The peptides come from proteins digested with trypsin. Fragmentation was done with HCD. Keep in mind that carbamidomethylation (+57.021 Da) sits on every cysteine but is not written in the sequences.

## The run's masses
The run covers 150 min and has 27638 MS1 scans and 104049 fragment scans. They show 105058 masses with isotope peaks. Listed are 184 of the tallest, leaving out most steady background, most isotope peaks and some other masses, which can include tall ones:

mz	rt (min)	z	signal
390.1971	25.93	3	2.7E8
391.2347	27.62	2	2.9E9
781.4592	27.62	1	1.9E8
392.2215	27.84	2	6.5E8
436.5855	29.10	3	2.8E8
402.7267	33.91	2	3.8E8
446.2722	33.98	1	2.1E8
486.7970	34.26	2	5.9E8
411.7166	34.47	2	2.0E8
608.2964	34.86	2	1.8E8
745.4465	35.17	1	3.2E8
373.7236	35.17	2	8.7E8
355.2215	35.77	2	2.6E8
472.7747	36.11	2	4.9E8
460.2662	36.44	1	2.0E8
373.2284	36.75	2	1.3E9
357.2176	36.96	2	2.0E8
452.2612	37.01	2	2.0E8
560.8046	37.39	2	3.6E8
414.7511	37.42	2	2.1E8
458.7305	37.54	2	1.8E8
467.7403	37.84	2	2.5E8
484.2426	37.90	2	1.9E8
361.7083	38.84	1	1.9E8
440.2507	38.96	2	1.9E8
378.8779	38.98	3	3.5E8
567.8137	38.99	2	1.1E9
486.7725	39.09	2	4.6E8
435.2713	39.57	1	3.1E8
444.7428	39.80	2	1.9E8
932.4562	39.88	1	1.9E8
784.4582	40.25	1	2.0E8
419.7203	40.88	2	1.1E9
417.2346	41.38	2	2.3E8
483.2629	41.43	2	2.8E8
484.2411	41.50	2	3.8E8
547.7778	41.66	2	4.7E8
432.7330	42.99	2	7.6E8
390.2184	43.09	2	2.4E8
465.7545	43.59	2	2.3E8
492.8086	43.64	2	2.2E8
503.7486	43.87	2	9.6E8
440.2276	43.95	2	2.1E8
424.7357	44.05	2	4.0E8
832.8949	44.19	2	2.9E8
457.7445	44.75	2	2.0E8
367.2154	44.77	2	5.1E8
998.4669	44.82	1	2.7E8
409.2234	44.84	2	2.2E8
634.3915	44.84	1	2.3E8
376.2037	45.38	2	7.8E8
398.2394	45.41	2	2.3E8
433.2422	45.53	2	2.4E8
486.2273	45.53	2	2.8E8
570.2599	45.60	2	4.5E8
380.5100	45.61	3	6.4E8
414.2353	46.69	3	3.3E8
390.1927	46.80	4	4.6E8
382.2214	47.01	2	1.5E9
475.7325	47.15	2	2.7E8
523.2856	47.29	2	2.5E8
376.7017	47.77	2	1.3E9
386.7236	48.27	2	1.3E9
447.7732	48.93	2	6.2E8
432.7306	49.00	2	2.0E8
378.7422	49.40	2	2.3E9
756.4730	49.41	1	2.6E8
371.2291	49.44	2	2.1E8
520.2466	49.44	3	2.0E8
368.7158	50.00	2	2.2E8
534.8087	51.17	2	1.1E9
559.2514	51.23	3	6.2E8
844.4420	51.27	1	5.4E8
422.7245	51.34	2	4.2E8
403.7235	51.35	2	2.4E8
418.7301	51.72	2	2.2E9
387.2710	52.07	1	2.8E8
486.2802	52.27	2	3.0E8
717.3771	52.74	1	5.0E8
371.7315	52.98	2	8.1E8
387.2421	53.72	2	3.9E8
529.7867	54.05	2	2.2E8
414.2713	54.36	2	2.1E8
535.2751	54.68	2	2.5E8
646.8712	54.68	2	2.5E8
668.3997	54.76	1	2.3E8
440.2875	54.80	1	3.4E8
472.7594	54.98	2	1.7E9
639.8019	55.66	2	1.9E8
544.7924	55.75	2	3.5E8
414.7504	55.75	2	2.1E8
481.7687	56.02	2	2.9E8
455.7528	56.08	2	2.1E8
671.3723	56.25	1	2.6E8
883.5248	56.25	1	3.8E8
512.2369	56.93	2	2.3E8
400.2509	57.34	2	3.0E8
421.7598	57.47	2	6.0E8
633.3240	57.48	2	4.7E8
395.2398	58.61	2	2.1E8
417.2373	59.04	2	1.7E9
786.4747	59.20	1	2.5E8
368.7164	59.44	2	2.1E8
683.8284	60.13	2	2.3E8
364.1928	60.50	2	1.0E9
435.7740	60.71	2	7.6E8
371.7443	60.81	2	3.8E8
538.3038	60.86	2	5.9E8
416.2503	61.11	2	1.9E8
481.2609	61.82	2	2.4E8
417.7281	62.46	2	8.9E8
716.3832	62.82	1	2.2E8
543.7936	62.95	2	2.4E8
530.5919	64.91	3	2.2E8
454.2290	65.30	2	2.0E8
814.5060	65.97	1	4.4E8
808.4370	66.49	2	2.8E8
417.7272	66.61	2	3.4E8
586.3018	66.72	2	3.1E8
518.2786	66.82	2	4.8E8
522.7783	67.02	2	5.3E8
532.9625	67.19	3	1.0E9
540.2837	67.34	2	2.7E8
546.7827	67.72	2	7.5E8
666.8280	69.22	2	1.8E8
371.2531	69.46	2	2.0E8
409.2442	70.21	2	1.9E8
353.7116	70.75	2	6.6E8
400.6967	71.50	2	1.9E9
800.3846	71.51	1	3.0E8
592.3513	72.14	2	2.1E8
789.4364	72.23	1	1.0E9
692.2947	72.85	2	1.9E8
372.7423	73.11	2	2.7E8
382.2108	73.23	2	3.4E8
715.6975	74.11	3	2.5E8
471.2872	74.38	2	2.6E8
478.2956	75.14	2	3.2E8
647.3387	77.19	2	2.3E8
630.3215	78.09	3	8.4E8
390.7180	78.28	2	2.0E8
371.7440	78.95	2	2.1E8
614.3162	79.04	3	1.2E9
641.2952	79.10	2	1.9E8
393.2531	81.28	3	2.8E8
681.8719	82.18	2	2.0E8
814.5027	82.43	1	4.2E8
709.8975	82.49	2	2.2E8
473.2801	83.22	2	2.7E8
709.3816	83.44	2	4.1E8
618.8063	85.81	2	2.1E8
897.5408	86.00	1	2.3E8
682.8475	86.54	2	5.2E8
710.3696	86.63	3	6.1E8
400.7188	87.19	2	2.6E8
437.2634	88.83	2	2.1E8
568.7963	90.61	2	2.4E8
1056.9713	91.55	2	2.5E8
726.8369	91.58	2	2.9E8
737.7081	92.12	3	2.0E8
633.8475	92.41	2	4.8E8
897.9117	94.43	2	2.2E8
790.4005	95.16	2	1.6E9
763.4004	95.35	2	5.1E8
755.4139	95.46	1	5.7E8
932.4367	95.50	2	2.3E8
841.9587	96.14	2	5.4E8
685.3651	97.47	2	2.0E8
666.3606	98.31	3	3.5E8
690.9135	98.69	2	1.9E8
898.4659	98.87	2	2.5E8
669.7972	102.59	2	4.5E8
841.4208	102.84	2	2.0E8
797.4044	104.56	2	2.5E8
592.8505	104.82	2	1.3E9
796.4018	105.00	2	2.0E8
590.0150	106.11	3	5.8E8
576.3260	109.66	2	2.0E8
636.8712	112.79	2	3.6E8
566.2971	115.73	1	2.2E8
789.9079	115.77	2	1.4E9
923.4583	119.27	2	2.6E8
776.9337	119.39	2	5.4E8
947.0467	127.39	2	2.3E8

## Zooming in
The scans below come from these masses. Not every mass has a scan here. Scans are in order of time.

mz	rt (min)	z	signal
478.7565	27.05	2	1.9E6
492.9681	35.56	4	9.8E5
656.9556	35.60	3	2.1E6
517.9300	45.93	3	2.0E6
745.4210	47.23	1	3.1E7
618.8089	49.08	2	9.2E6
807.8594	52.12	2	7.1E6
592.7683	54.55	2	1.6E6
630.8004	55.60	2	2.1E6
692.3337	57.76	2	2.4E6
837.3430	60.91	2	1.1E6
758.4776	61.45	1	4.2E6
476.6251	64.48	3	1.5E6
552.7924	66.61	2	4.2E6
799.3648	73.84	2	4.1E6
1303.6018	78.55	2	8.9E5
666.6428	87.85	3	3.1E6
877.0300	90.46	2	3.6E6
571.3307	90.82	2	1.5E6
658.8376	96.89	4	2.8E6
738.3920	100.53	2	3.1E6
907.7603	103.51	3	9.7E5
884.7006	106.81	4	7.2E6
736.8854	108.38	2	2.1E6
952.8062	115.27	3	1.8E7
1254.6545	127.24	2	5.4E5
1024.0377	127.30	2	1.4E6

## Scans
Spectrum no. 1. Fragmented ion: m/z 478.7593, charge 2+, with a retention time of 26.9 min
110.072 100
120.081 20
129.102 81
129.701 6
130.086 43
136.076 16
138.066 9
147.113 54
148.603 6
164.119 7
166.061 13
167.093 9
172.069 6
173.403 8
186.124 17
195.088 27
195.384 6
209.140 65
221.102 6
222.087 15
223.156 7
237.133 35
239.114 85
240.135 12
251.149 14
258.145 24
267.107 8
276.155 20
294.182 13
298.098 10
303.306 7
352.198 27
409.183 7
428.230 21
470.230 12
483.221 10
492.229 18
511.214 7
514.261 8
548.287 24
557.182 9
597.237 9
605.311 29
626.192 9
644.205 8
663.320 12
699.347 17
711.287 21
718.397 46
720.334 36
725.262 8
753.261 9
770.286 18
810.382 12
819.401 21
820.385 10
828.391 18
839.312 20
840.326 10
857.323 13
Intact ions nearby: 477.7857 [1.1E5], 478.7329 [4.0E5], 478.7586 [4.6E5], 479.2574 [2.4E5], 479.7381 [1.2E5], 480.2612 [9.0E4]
Suggested sequence: THILSEEK (high)
Explained peaks:
ion	m/z
y1	147.11
y2	276.16
y4	492.23
y5	605.31
y6	718.40
y7 2+	428.23
b2	239.11
b3	352.20
y1-H2O	129.10
y1-NH3	130.09
y2-H2O	258.15
b2-H2O	221.10
H immonium	110.07
Probable co-eluting peptide: HVGDMGNVK (2+, m/z 478.73): b2 237.13, b4 409.18, y5 548.29, b7 711.29, y7 720.33, y8 819.40

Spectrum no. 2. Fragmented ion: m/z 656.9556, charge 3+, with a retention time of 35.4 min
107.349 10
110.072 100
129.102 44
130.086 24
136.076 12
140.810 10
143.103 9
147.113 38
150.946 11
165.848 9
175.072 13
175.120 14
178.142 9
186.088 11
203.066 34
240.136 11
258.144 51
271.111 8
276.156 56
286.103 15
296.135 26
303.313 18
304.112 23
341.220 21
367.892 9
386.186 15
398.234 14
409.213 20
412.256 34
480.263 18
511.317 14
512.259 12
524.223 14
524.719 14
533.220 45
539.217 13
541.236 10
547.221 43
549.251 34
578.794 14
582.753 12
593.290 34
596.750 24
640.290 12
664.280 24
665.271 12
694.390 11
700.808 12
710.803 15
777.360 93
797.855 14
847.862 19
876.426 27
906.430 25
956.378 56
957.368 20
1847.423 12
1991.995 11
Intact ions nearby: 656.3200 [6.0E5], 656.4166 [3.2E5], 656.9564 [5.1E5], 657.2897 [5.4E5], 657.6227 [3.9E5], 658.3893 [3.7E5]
Suggested sequence: SDTAGHDSANHVIDASDEK (high)
Explained peaks:
ion	m/z
y1	147.11
y2	276.16
y5	549.25
y6	664.28
y7	777.36
y8	876.43
y13 2+	700.81
y15 2+	797.86
b2	203.07
b3	304.11
b10	956.38
b11 2+	547.22
b12 2+	596.75
b14 2+	710.80
y1-H2O	129.10
y1-NH3	130.09
y2-H2O	258.14
b3-H2O	286.10
a2	175.07
int AN	186.09
H immonium	110.07

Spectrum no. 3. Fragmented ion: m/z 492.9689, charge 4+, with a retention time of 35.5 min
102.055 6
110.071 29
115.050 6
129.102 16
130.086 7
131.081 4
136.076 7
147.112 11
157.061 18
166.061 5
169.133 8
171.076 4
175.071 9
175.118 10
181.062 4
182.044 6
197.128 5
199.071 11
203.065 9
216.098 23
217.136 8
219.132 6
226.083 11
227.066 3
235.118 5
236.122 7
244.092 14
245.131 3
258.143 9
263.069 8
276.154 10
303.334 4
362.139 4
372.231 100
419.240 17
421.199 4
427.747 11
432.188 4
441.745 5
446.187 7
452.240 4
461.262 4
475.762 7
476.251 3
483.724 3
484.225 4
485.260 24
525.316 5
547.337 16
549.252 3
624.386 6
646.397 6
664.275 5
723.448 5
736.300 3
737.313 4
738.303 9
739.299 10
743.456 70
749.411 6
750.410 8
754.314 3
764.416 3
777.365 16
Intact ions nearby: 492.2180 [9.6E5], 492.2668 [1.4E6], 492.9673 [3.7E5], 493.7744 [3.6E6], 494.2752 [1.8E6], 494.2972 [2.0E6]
The same neutral mass as scan 2, at another charge and at about the same time. The peaks in common include that scan's b2, y1, y2, y5, y6 and y7.
Suggested sequence: SDTAGHDSANHVIDASDEK (fairly high)
Explained peaks:
ion	m/z
y1	147.11
y2	276.15
y5	549.25
y6	664.28
y7	777.37
b2	203.07
y1-H2O	129.10
y1-NH3	130.09
y2-H2O	258.14
b15-H2O 2+	737.31
a2	175.07
E immonium	102.06
H immonium	110.07

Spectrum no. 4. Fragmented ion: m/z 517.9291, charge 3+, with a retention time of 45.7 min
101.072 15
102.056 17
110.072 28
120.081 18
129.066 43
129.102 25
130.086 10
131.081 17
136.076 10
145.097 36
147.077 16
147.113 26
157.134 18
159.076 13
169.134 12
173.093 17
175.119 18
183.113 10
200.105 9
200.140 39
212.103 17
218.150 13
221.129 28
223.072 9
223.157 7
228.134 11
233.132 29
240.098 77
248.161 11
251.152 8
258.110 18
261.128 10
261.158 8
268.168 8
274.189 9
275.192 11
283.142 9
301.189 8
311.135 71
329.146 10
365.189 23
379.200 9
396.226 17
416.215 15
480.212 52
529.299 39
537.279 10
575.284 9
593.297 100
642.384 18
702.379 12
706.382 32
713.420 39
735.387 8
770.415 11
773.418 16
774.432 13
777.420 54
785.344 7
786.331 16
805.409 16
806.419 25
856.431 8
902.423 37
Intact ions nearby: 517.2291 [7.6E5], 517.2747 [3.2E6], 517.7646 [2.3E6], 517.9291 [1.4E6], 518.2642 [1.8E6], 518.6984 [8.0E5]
Suggested sequence: TAQVHIPTENEANK (fairly high)
Explained peaks:
ion	m/z
y1	147.11
y2	261.16
y2 2+	131.08
y5	575.28
y8	902.42
b2	173.09
b5	537.28
y1-H2O	129.10
y1-NH3	130.09
b3-H2O	283.14
a2	145.10
Q immonium	101.07
E immonium	102.06
H immonium	110.07

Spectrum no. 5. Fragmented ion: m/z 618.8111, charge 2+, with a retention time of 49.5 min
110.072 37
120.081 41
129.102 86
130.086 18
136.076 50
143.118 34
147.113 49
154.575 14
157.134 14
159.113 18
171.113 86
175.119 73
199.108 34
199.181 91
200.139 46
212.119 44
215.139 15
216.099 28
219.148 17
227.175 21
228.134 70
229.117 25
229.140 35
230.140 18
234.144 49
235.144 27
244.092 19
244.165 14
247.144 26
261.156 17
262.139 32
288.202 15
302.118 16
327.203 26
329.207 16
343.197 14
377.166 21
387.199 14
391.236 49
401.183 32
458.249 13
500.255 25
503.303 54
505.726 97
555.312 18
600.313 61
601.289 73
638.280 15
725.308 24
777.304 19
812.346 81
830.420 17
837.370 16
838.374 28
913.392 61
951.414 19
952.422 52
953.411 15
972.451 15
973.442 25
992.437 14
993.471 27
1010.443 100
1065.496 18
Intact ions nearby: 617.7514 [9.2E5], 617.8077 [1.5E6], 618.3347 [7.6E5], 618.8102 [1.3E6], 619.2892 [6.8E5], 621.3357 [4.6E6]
Suggested sequence: IIPTSSGTMDSK (high)
Explained peaks:
ion	m/z
y1	147.11
y2	234.14
y6	638.28
y7	725.31
y8	812.35
y9	913.39
y10	1010.44
y10 2+	505.73
b2	227.18
y1-H2O	129.10
y1-NH3	130.09
y10-H2O	992.44
a2	199.18

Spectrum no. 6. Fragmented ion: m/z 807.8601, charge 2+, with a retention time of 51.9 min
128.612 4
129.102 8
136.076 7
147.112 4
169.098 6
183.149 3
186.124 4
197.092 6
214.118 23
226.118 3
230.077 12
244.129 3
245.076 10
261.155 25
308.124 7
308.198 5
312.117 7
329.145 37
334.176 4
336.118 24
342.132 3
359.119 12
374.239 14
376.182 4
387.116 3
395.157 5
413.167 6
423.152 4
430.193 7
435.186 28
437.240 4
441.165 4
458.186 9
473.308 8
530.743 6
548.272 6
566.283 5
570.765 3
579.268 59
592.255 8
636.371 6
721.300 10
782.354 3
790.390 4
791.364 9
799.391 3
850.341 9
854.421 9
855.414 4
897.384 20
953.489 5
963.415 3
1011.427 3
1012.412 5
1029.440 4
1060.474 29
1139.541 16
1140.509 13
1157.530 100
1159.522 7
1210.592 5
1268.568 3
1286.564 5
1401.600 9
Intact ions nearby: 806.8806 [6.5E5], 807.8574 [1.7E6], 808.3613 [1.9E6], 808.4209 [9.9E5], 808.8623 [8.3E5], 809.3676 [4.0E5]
Suggested sequence: VNDEPPIEESEDNK (high)
Explained peaks:
ion	m/z
y1	147.11
y2	261.16
y3	376.18
y5	592.26
y6	721.30
y7	850.34
y8	963.42
y9	1060.47
y9 2+	530.74
y10	1157.53
y10 2+	579.27
y11	1286.56
y12	1401.60
b2	214.12
b3	329.15
b4	458.19
y1-H2O	129.10
y2-NH3	244.13
y10-NH3	1140.51
y11-H2O	1268.57
b2-NH3	197.09
b3-NH3	312.12
b4-NH3	441.17
a2	186.12
a4	430.19
int ND	230.08
int DE	245.08
int PPI	308.20
int DEP	342.13
int NDE	359.12
int EPPI	437.24
int PPIEE	566.28

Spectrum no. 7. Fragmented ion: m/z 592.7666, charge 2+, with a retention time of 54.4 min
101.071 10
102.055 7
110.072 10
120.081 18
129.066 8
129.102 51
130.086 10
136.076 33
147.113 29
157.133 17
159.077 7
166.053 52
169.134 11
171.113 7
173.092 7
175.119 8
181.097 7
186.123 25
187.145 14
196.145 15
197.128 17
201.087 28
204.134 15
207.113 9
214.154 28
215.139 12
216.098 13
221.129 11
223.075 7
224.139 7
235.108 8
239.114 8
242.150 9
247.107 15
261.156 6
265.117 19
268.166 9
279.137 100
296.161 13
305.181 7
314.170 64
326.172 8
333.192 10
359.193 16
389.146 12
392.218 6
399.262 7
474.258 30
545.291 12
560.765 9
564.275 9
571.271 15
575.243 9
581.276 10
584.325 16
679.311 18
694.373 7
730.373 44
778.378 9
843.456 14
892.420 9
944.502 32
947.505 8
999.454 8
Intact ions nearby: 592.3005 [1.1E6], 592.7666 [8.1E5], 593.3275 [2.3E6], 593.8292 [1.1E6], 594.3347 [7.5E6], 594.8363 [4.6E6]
Suggested sequence: EYNVDCVTGK (high)
Explained peaks:
ion	m/z
y1	147.11
y2	204.13
y3	305.18
y5	564.28
y6	679.31
y7	778.38
y8	892.42
y1-H2O	129.10
y1-NH3	130.09
y2-H2O	186.12
b3-H2O	389.15
a1	102.06
a2	265.12
Y immonium	136.08

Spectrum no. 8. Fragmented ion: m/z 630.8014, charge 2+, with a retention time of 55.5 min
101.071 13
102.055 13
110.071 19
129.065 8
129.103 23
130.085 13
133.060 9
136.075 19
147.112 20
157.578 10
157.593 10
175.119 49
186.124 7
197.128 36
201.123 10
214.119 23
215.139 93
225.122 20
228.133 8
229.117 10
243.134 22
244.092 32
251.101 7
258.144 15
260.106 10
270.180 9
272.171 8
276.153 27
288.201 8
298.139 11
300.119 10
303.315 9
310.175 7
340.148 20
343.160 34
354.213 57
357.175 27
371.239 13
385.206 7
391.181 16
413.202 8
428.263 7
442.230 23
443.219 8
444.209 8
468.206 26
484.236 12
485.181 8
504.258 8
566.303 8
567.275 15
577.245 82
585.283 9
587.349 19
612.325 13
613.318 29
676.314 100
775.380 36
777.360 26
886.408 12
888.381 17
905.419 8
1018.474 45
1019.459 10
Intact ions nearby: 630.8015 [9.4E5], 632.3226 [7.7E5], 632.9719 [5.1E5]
Suggested sequence: ELDQVVGEDEK (high)
Explained peaks:
ion	m/z
y1	147.11
y2	276.15
y3	391.18
y5	577.25
y6	676.31
y7	775.38
y9	1018.47
b2	243.13
b5	585.28
y1-H2O	129.10
y1-NH3	130.09
y2-H2O	258.14
y8-NH3	886.41
y8-H2O 2+	443.22
b2-H2O	225.12
b3-H2O	340.15
b4-H2O	468.21
b5-H2O	567.28
a1	102.06
a2	215.14
int LD-CO	201.12
int QV	228.13
int LD	229.12
int DQ	244.09
int DQV	343.16
int LDQ	357.18
int VVGE	385.21
int DQVV	442.23
Q immonium	101.07

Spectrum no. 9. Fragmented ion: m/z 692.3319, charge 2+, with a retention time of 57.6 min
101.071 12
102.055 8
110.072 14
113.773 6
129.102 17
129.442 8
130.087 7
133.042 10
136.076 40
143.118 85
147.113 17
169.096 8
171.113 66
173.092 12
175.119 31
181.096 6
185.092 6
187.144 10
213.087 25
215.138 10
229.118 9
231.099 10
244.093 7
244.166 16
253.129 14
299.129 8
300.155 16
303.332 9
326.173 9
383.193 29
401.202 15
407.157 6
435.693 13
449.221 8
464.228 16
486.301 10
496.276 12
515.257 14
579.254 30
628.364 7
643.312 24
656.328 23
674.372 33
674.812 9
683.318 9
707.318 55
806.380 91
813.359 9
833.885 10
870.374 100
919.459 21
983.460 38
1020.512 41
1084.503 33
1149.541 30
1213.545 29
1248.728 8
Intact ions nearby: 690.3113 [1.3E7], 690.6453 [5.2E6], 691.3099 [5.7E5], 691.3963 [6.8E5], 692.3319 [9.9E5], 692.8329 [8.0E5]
Suggested sequence: AVETLYQDM[Oxidation]AAR (high)
Explained peaks:
ion	m/z
y1	175.12
y4	464.23
y5	579.25
y6	707.32
y7	870.37
y7 2+	435.69
y8	983.46
y9	1084.50
y10	1213.55
b2	171.11
b3	300.16
b4	401.20
y5-CH4SO	515.26
y6-CH4SO	643.31
y7-CH4SO	806.38
y8-CH4SO	919.46
y9-CH4SO	1020.51
b4-H2O	383.19
b5-H2O	496.28
a2	143.12
parent-H2O 2+	683.32
int TL-CO	187.14
int ET-H2O	213.09
int TL	215.14
int VE	229.12
int ET	231.10
int QD	244.09
int YQD	407.16
Q immonium	101.07
E immonium	102.06
Y immonium	136.08

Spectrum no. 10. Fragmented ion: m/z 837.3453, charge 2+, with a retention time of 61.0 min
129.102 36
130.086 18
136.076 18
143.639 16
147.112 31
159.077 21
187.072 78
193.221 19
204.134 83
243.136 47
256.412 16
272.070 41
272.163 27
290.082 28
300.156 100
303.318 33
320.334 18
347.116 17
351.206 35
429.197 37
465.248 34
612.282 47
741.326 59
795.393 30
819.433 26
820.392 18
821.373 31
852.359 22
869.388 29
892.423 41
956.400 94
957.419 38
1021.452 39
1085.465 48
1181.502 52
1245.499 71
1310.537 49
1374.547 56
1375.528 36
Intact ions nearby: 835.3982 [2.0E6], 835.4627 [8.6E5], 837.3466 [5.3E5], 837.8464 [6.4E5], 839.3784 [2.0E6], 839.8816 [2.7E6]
Suggested sequence: DAIECESQEM[Oxidation]NFGK (high)
Explained peaks:
ion	m/z
y1	147.11
y2	204.13
y3	351.21
y4	465.25
y5	612.28
y6	741.33
y7	869.39
y8	956.40
y9	1085.47
y10	1245.50
y11	1374.55
b2	187.07
b3	300.16
b4	429.20
y1-H2O	129.10
y1-NH3	130.09
y7-NH3	852.36
y8-CH4SO	892.42
y11-CH4SO	1310.54
a2	159.08
a3	272.16
int IE	243.14
int EC-H2O	272.07
int EC	290.08

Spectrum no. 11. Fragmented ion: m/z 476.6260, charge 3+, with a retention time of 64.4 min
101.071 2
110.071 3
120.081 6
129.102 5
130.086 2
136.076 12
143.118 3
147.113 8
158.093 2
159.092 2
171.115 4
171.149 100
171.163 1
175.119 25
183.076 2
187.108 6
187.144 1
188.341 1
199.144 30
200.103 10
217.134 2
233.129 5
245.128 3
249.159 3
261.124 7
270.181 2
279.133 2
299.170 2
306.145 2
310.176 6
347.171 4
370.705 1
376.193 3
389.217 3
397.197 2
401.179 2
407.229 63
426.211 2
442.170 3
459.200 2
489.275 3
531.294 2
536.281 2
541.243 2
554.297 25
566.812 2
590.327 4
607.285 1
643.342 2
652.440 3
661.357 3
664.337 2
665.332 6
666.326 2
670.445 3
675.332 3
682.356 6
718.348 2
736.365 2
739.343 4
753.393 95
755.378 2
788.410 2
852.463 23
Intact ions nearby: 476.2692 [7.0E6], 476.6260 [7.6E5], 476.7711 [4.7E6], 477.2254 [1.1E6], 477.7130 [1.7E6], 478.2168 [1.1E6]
Suggested sequence: unassigned
Part of the spectrum fits: VVAQFPYK (2+, m/z 476.27): y1 147.11, b2 199.14, b3 270.18, y2 310.18, y3 407.23, y4 554.30, y5 682.36, y6 753.39, y7 852.46

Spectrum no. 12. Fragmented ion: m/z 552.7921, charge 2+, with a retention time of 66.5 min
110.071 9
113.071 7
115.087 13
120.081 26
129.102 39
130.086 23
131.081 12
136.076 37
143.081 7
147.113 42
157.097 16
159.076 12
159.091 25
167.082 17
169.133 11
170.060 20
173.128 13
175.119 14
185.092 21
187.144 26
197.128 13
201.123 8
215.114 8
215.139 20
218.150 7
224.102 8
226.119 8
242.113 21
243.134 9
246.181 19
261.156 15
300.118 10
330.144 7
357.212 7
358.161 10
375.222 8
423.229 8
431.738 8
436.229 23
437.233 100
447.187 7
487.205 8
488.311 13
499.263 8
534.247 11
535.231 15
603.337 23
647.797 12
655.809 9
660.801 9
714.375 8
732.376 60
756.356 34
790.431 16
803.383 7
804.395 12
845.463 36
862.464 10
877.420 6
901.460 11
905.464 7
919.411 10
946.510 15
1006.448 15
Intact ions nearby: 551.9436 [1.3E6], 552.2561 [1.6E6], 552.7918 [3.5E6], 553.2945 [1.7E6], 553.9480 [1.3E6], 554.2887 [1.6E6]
Suggested sequence: ASTLEDIEVK (high)
Explained peaks:
ion	m/z
y1	147.11
y2	246.18
y3	375.22
y4	488.31
y5	603.34
y6	732.38
y7	845.46
y7 2+	423.23
y8	946.51
b2	159.08
y1-H2O	129.10
y1-NH3	130.09
y3-H2O	357.21
y6-H2O	714.38
b3-H2O	242.11
a2	131.08
int LED	358.16
int EDIE	487.21

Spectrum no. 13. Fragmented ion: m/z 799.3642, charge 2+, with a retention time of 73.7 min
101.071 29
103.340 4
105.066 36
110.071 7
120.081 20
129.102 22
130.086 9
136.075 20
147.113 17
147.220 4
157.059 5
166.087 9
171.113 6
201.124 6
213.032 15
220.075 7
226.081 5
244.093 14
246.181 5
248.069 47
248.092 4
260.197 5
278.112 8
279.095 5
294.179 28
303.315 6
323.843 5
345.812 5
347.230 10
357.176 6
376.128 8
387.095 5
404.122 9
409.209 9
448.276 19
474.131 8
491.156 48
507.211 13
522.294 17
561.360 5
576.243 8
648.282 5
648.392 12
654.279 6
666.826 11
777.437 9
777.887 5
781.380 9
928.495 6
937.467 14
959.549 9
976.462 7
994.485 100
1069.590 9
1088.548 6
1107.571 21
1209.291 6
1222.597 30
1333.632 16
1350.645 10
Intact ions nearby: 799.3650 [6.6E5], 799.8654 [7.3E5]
Suggested sequence: SCQDIGCESLTSLK (high)
Explained peaks:
ion	m/z
y1	147.11
y2	260.20
y3	347.23
y4	448.28
y5	561.36
y6	648.39
y7	777.44
y8	937.47
y9	994.49
y10	1107.57
y11	1222.60
y12	1350.65
b2	248.07
b3	376.13
b4	491.16
y1-H2O	129.10
y1-NH3	130.09
y12-NH3	1333.63
y12-H2O 2+	666.83
b4-NH3	474.13
a2	220.08
int IG	171.11
int SL	201.12
int QD	244.09
int QDI	357.18
int CQD	404.12
Q immonium	101.07

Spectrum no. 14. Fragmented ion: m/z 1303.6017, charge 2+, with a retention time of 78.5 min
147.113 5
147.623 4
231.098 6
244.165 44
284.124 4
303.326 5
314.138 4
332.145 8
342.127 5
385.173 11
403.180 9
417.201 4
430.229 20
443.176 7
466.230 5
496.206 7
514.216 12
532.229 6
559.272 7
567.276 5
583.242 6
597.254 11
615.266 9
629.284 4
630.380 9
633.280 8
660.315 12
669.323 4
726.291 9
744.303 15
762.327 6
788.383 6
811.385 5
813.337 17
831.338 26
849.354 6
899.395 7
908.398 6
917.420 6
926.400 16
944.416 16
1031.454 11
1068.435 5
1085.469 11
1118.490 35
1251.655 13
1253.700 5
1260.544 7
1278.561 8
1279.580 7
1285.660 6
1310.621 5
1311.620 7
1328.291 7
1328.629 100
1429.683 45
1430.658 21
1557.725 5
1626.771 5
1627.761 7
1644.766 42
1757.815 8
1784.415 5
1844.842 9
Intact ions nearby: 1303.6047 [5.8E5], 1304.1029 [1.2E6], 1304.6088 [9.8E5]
Suggested sequence: DSVTETESISQTPISNEQTEGEPK (high)
Explained peaks:
ion	m/z
y1	147.11
y2	244.17
y4	430.23
y5	559.27
y6	660.32
y7	788.38
y8	917.42
y9	1031.45
y10	1118.49
y12	1328.63
y13	1429.68
y14	1557.73
y15	1644.77
b4	403.18
b5	532.23
b6	633.28
b7	762.33
b8	849.35
b12	1278.56
y8-H2O	899.40
y12-H2O	1310.62
y12-NH3	1311.62
y15-H2O	1626.77
y15-NH3	1627.76
b3-H2O	284.12
b4-H2O	385.17
b5-H2O	514.22
b6-H2O	615.27
b7-H2O	744.30
b8-H2O	831.34
b9-H2O	944.42
b12-H2O	1260.54
int TE	231.10
int TET	332.15
int PISNEQ	669.32

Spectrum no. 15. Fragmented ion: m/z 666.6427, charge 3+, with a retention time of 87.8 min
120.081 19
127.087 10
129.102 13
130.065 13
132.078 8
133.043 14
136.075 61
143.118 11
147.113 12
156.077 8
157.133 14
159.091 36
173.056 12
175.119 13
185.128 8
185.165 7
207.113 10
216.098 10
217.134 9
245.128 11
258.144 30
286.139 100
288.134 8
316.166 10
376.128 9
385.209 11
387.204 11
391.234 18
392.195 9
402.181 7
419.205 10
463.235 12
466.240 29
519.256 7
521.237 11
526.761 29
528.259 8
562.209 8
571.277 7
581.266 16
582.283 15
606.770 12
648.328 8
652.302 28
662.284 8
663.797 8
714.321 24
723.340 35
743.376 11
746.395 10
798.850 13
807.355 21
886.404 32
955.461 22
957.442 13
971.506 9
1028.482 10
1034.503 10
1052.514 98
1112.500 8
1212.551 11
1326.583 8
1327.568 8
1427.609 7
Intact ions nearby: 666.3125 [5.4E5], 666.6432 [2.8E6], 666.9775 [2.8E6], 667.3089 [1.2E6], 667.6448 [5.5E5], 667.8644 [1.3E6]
Suggested sequence: DGLVWTNCPPDHNTPFK (high)
Explained peaks:
ion	m/z
y1	147.11
y3	391.23
y6	743.38
y8	955.46
y9	1052.51
y9 2+	526.76
y10	1212.55
y10 2+	606.77
y11	1326.58
y11 2+	663.80
y12	1427.61
y12 2+	714.32
y13 2+	807.36
b2	173.06
b3	286.14
b4	385.21
b5	571.28
y1-H2O	129.10
y9-H2O	1034.50
y13-NH3 2+	798.85
a3	258.14
int TN	216.10
int PF-CO	217.13
int PF	245.13
int WT	288.13
int TNC	376.13
int VWT	387.20
int WTNC	562.21
int PPDHNT	662.28
F immonium	120.08
C(cam) immonium	133.04
W immonium	159.09

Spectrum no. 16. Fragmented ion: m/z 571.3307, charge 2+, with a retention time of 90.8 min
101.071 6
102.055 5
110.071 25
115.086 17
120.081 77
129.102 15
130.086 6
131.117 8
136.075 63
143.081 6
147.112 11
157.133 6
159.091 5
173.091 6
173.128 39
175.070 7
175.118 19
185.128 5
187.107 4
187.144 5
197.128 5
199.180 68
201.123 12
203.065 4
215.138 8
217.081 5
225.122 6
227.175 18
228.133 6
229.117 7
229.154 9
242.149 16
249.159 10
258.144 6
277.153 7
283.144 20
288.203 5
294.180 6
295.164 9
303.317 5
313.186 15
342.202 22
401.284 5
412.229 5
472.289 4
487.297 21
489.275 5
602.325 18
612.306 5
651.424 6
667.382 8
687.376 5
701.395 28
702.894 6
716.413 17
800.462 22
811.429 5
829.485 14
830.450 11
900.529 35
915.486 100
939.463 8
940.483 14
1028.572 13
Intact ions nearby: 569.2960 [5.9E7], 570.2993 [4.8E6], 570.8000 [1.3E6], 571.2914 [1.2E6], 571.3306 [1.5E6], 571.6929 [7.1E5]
Suggested sequence: IIDVVDQALR (high)
Explained peaks:
ion	m/z
y1	175.12
y2	288.20
y4	487.30
y5	602.33
y6	701.40
y7	800.46
y8	915.49
y9	1028.57
b2	227.18
b3	342.20
a2	199.18
int QAL	313.19
Q immonium	101.07

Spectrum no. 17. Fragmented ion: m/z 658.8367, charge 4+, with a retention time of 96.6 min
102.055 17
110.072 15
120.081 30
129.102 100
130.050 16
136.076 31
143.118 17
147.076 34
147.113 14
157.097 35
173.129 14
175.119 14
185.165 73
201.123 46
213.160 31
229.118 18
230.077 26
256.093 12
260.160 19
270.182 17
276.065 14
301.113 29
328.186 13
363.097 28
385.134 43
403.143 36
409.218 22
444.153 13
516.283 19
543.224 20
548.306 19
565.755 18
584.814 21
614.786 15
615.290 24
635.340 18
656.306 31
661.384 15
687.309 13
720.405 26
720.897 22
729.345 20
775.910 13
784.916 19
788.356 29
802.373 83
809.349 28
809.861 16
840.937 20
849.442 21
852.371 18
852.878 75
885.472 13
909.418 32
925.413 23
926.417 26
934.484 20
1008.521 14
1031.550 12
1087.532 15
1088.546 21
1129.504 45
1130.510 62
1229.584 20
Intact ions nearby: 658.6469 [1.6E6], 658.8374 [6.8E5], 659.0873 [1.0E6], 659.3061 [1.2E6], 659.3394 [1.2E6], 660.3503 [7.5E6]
Suggested sequence: unknown

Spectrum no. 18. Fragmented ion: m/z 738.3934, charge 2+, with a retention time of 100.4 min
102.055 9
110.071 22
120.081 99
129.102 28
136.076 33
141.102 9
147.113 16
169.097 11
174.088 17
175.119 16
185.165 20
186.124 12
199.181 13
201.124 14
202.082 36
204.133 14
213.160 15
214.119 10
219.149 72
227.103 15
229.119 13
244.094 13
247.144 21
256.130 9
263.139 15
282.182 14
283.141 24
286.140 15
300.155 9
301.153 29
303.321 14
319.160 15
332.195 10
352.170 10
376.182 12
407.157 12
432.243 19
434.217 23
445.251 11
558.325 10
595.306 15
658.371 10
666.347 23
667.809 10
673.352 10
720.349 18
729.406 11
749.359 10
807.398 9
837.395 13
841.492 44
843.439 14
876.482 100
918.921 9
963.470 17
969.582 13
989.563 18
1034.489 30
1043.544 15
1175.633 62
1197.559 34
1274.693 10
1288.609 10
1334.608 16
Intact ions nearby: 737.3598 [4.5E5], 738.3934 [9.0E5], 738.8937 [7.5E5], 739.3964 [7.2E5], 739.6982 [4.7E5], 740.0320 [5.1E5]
Suggested sequence: NSVGELPIAYIDGK (high)
Explained peaks:
ion	m/z
y1	147.11
y2	204.13
y3	319.16
y4	432.24
y5	595.31
y6	666.35
y8	876.48
y9	989.56
y11	1175.63
y12	1274.69
b2	202.08
b3	301.15
y1-H2O	129.10
y2-H2O	186.12
b3-H2O	283.14
a2	174.09
int PIA	282.18
int VGE	286.14
int GEL	300.16
int PIAYI	558.33
int PIAYID	673.35
E immonium	102.06
Y immonium	136.08

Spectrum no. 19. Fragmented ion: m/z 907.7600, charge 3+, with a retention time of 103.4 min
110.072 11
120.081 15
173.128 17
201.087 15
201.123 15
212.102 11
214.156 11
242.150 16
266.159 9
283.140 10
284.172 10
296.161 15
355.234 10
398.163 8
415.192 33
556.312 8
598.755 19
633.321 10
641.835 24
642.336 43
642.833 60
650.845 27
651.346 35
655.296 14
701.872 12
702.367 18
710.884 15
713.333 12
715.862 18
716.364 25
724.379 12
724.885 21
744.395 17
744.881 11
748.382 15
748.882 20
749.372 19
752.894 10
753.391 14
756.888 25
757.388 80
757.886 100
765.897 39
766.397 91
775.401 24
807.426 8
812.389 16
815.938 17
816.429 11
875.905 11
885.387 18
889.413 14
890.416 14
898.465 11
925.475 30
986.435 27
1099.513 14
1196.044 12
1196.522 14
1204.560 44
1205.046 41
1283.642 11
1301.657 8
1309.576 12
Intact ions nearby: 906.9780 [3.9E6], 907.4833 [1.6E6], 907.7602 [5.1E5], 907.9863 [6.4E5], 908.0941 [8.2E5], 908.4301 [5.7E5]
Suggested sequence: [Acetyl]-ASLPGIDEHTTSEELITGDNEWHK (fairly high)
Explained peaks:
ion	m/z
y2	284.17
y5	713.33
y7	885.39
y8	986.44
y9	1099.51
y21 2+	1204.56
b2	201.09
y21-NH3 2+	1196.04
b3-H2O	296.16
H immonium	110.07

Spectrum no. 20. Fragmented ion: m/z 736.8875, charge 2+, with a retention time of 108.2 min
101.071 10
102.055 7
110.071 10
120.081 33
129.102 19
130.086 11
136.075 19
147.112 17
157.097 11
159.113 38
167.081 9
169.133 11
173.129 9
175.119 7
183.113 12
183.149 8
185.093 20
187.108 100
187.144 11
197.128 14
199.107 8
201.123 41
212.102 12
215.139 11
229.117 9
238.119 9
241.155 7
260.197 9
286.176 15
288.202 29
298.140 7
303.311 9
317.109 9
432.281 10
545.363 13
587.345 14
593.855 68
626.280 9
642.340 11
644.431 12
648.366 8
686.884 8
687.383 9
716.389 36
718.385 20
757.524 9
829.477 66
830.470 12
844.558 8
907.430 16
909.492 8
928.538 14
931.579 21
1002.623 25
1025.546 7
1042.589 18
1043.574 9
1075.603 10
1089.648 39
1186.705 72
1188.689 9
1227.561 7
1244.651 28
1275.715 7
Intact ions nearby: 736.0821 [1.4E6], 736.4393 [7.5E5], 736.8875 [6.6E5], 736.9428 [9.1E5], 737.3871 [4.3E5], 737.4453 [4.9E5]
Suggested sequence: EVSDNVIEALDLR (high)
Explained peaks:
ion	m/z
y1	175.12
y2	288.20
y5	587.35
y6	716.39
y7	829.48
y8	928.54
y9	1042.59
y11	1244.65
b2	229.12
y9-NH3	1025.55
b3-H2O	298.14
b6-H2O	626.28
a1	102.06
a2	201.12
int SDN	317.11

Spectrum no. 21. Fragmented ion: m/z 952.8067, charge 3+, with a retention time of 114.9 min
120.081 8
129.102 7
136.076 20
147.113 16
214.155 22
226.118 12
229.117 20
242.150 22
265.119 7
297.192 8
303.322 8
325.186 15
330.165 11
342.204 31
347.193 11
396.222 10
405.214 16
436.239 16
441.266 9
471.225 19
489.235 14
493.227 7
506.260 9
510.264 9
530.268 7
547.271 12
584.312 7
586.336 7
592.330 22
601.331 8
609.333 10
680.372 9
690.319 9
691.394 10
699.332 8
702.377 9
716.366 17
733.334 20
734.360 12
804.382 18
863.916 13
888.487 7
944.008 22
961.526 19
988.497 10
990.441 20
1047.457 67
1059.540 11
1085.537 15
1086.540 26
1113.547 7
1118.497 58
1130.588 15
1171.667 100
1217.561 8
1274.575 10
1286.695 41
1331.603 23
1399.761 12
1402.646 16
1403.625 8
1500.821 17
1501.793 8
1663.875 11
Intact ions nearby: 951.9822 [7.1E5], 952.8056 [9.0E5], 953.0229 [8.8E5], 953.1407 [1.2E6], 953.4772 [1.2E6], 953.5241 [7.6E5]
Suggested sequence: DLLVNFSAGAAAPAGVAGGVAGGEAGEAEAEK (high)
Explained peaks:
ion	m/z
y1	147.11
y3	347.19
y5	547.27
y7	733.33
y8	804.38
y10	990.44
y11	1047.46
y12	1118.50
y13	1217.56
y14	1274.58
y15	1331.60
y16	1402.65
y20 2+	863.92
b2	229.12
b3	342.20
b4	441.27
b6	702.38
b10	988.50
b11	1059.54
b12	1130.59
y1-H2O	129.10
y3-NH3	330.17
b12-NH3	1113.55
int PAG	226.12
int PAGV	325.19
int PAGVA	396.22
F immonium	120.08

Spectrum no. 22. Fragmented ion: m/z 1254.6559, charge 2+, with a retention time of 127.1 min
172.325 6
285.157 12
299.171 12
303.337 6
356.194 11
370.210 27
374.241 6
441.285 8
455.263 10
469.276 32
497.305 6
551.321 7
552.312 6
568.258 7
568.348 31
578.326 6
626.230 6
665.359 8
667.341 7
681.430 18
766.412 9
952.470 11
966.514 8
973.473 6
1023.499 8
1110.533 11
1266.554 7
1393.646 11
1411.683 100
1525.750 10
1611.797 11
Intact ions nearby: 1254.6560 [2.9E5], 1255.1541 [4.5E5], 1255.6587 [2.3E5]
Suggested sequence: AINAVVISESLPGFSAGETSGFLNK (high)
Explained peaks:
ion	m/z
y3	374.24
y5	578.33
y6	665.36
y7	766.41
y9	952.47
y10	1023.50
y11	1110.53
y14	1411.68
y16	1611.80
b3	299.17
b4	370.21
b5	469.28
b6	568.35
b7	681.43
b6-NH3	551.32
b10-H2O	966.51
int NAV	285.16

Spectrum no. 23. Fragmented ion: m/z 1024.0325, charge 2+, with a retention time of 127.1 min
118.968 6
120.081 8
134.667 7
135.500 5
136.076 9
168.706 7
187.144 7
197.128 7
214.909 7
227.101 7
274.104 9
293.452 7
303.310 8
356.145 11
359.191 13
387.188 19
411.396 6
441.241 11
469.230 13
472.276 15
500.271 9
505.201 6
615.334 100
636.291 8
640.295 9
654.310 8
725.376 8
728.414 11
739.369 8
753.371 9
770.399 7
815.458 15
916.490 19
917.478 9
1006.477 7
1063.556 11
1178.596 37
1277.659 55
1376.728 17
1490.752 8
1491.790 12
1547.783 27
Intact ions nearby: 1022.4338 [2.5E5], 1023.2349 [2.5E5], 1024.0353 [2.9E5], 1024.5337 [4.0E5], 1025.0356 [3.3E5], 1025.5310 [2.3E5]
Suggested sequence: ITDGLGNVVDFTSLPEELK (high)
Explained peaks:
ion	m/z
y5	615.33
y6	728.41
y7	815.46
y8	916.49
y9	1063.56
y10	1178.60
y11	1277.66
y12	1376.73
y13	1490.75
y14	1547.78
b4	387.19
b5	500.27
b8	770.40
b2-H2O	197.13
b7-NH3	654.31
b8-NH3	753.37
a2	187.14
a4	359.19
a5	472.28
int PE	227.10
int TDG	274.10
int PEE	356.15
int LPEE	469.23
F immonium	120.08

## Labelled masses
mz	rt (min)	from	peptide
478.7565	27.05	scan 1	THILSEEK
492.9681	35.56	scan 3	SDTAGHDSANHVIDASDEK
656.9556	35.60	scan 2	SDTAGHDSANHVIDASDEK
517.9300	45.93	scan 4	TAQVHIPTENEANK
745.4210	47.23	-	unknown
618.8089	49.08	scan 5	IIPTSSGTMDSK
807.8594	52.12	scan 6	VNDEPPIEESEDNK
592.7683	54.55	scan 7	EYNVDCVTGK
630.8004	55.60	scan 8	ELDQVVGEDEK
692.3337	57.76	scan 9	AVETLYQDM[Oxidation]AAR
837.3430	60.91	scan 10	DAIECESQEM[Oxidation]NFGK
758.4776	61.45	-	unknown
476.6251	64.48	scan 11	unknown
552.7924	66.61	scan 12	ASTLEDIEVK
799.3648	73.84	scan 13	SCQDIGCESLTSLK
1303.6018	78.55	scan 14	DSVTETESISQTPISNEQTEGEPK
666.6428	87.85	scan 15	DGLVWTNCPPDHNTPFK
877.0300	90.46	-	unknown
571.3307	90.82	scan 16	IIDVVDQALR
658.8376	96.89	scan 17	unknown
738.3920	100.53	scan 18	NSVGELPIAYIDGK
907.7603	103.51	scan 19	[Acetyl]-ASLPGIDEHTTSEELITGDNEWHK
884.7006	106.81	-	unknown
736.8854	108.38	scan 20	EVSDNVIEALDLR
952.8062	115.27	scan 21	DLLVNFSAGAAAPAGVAGGVAGGEAGEAEAEK
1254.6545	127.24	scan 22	AINAVVISESLPGFSAGETSGFLNK
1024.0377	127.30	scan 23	ITDGLGNVVDFTSLPEELK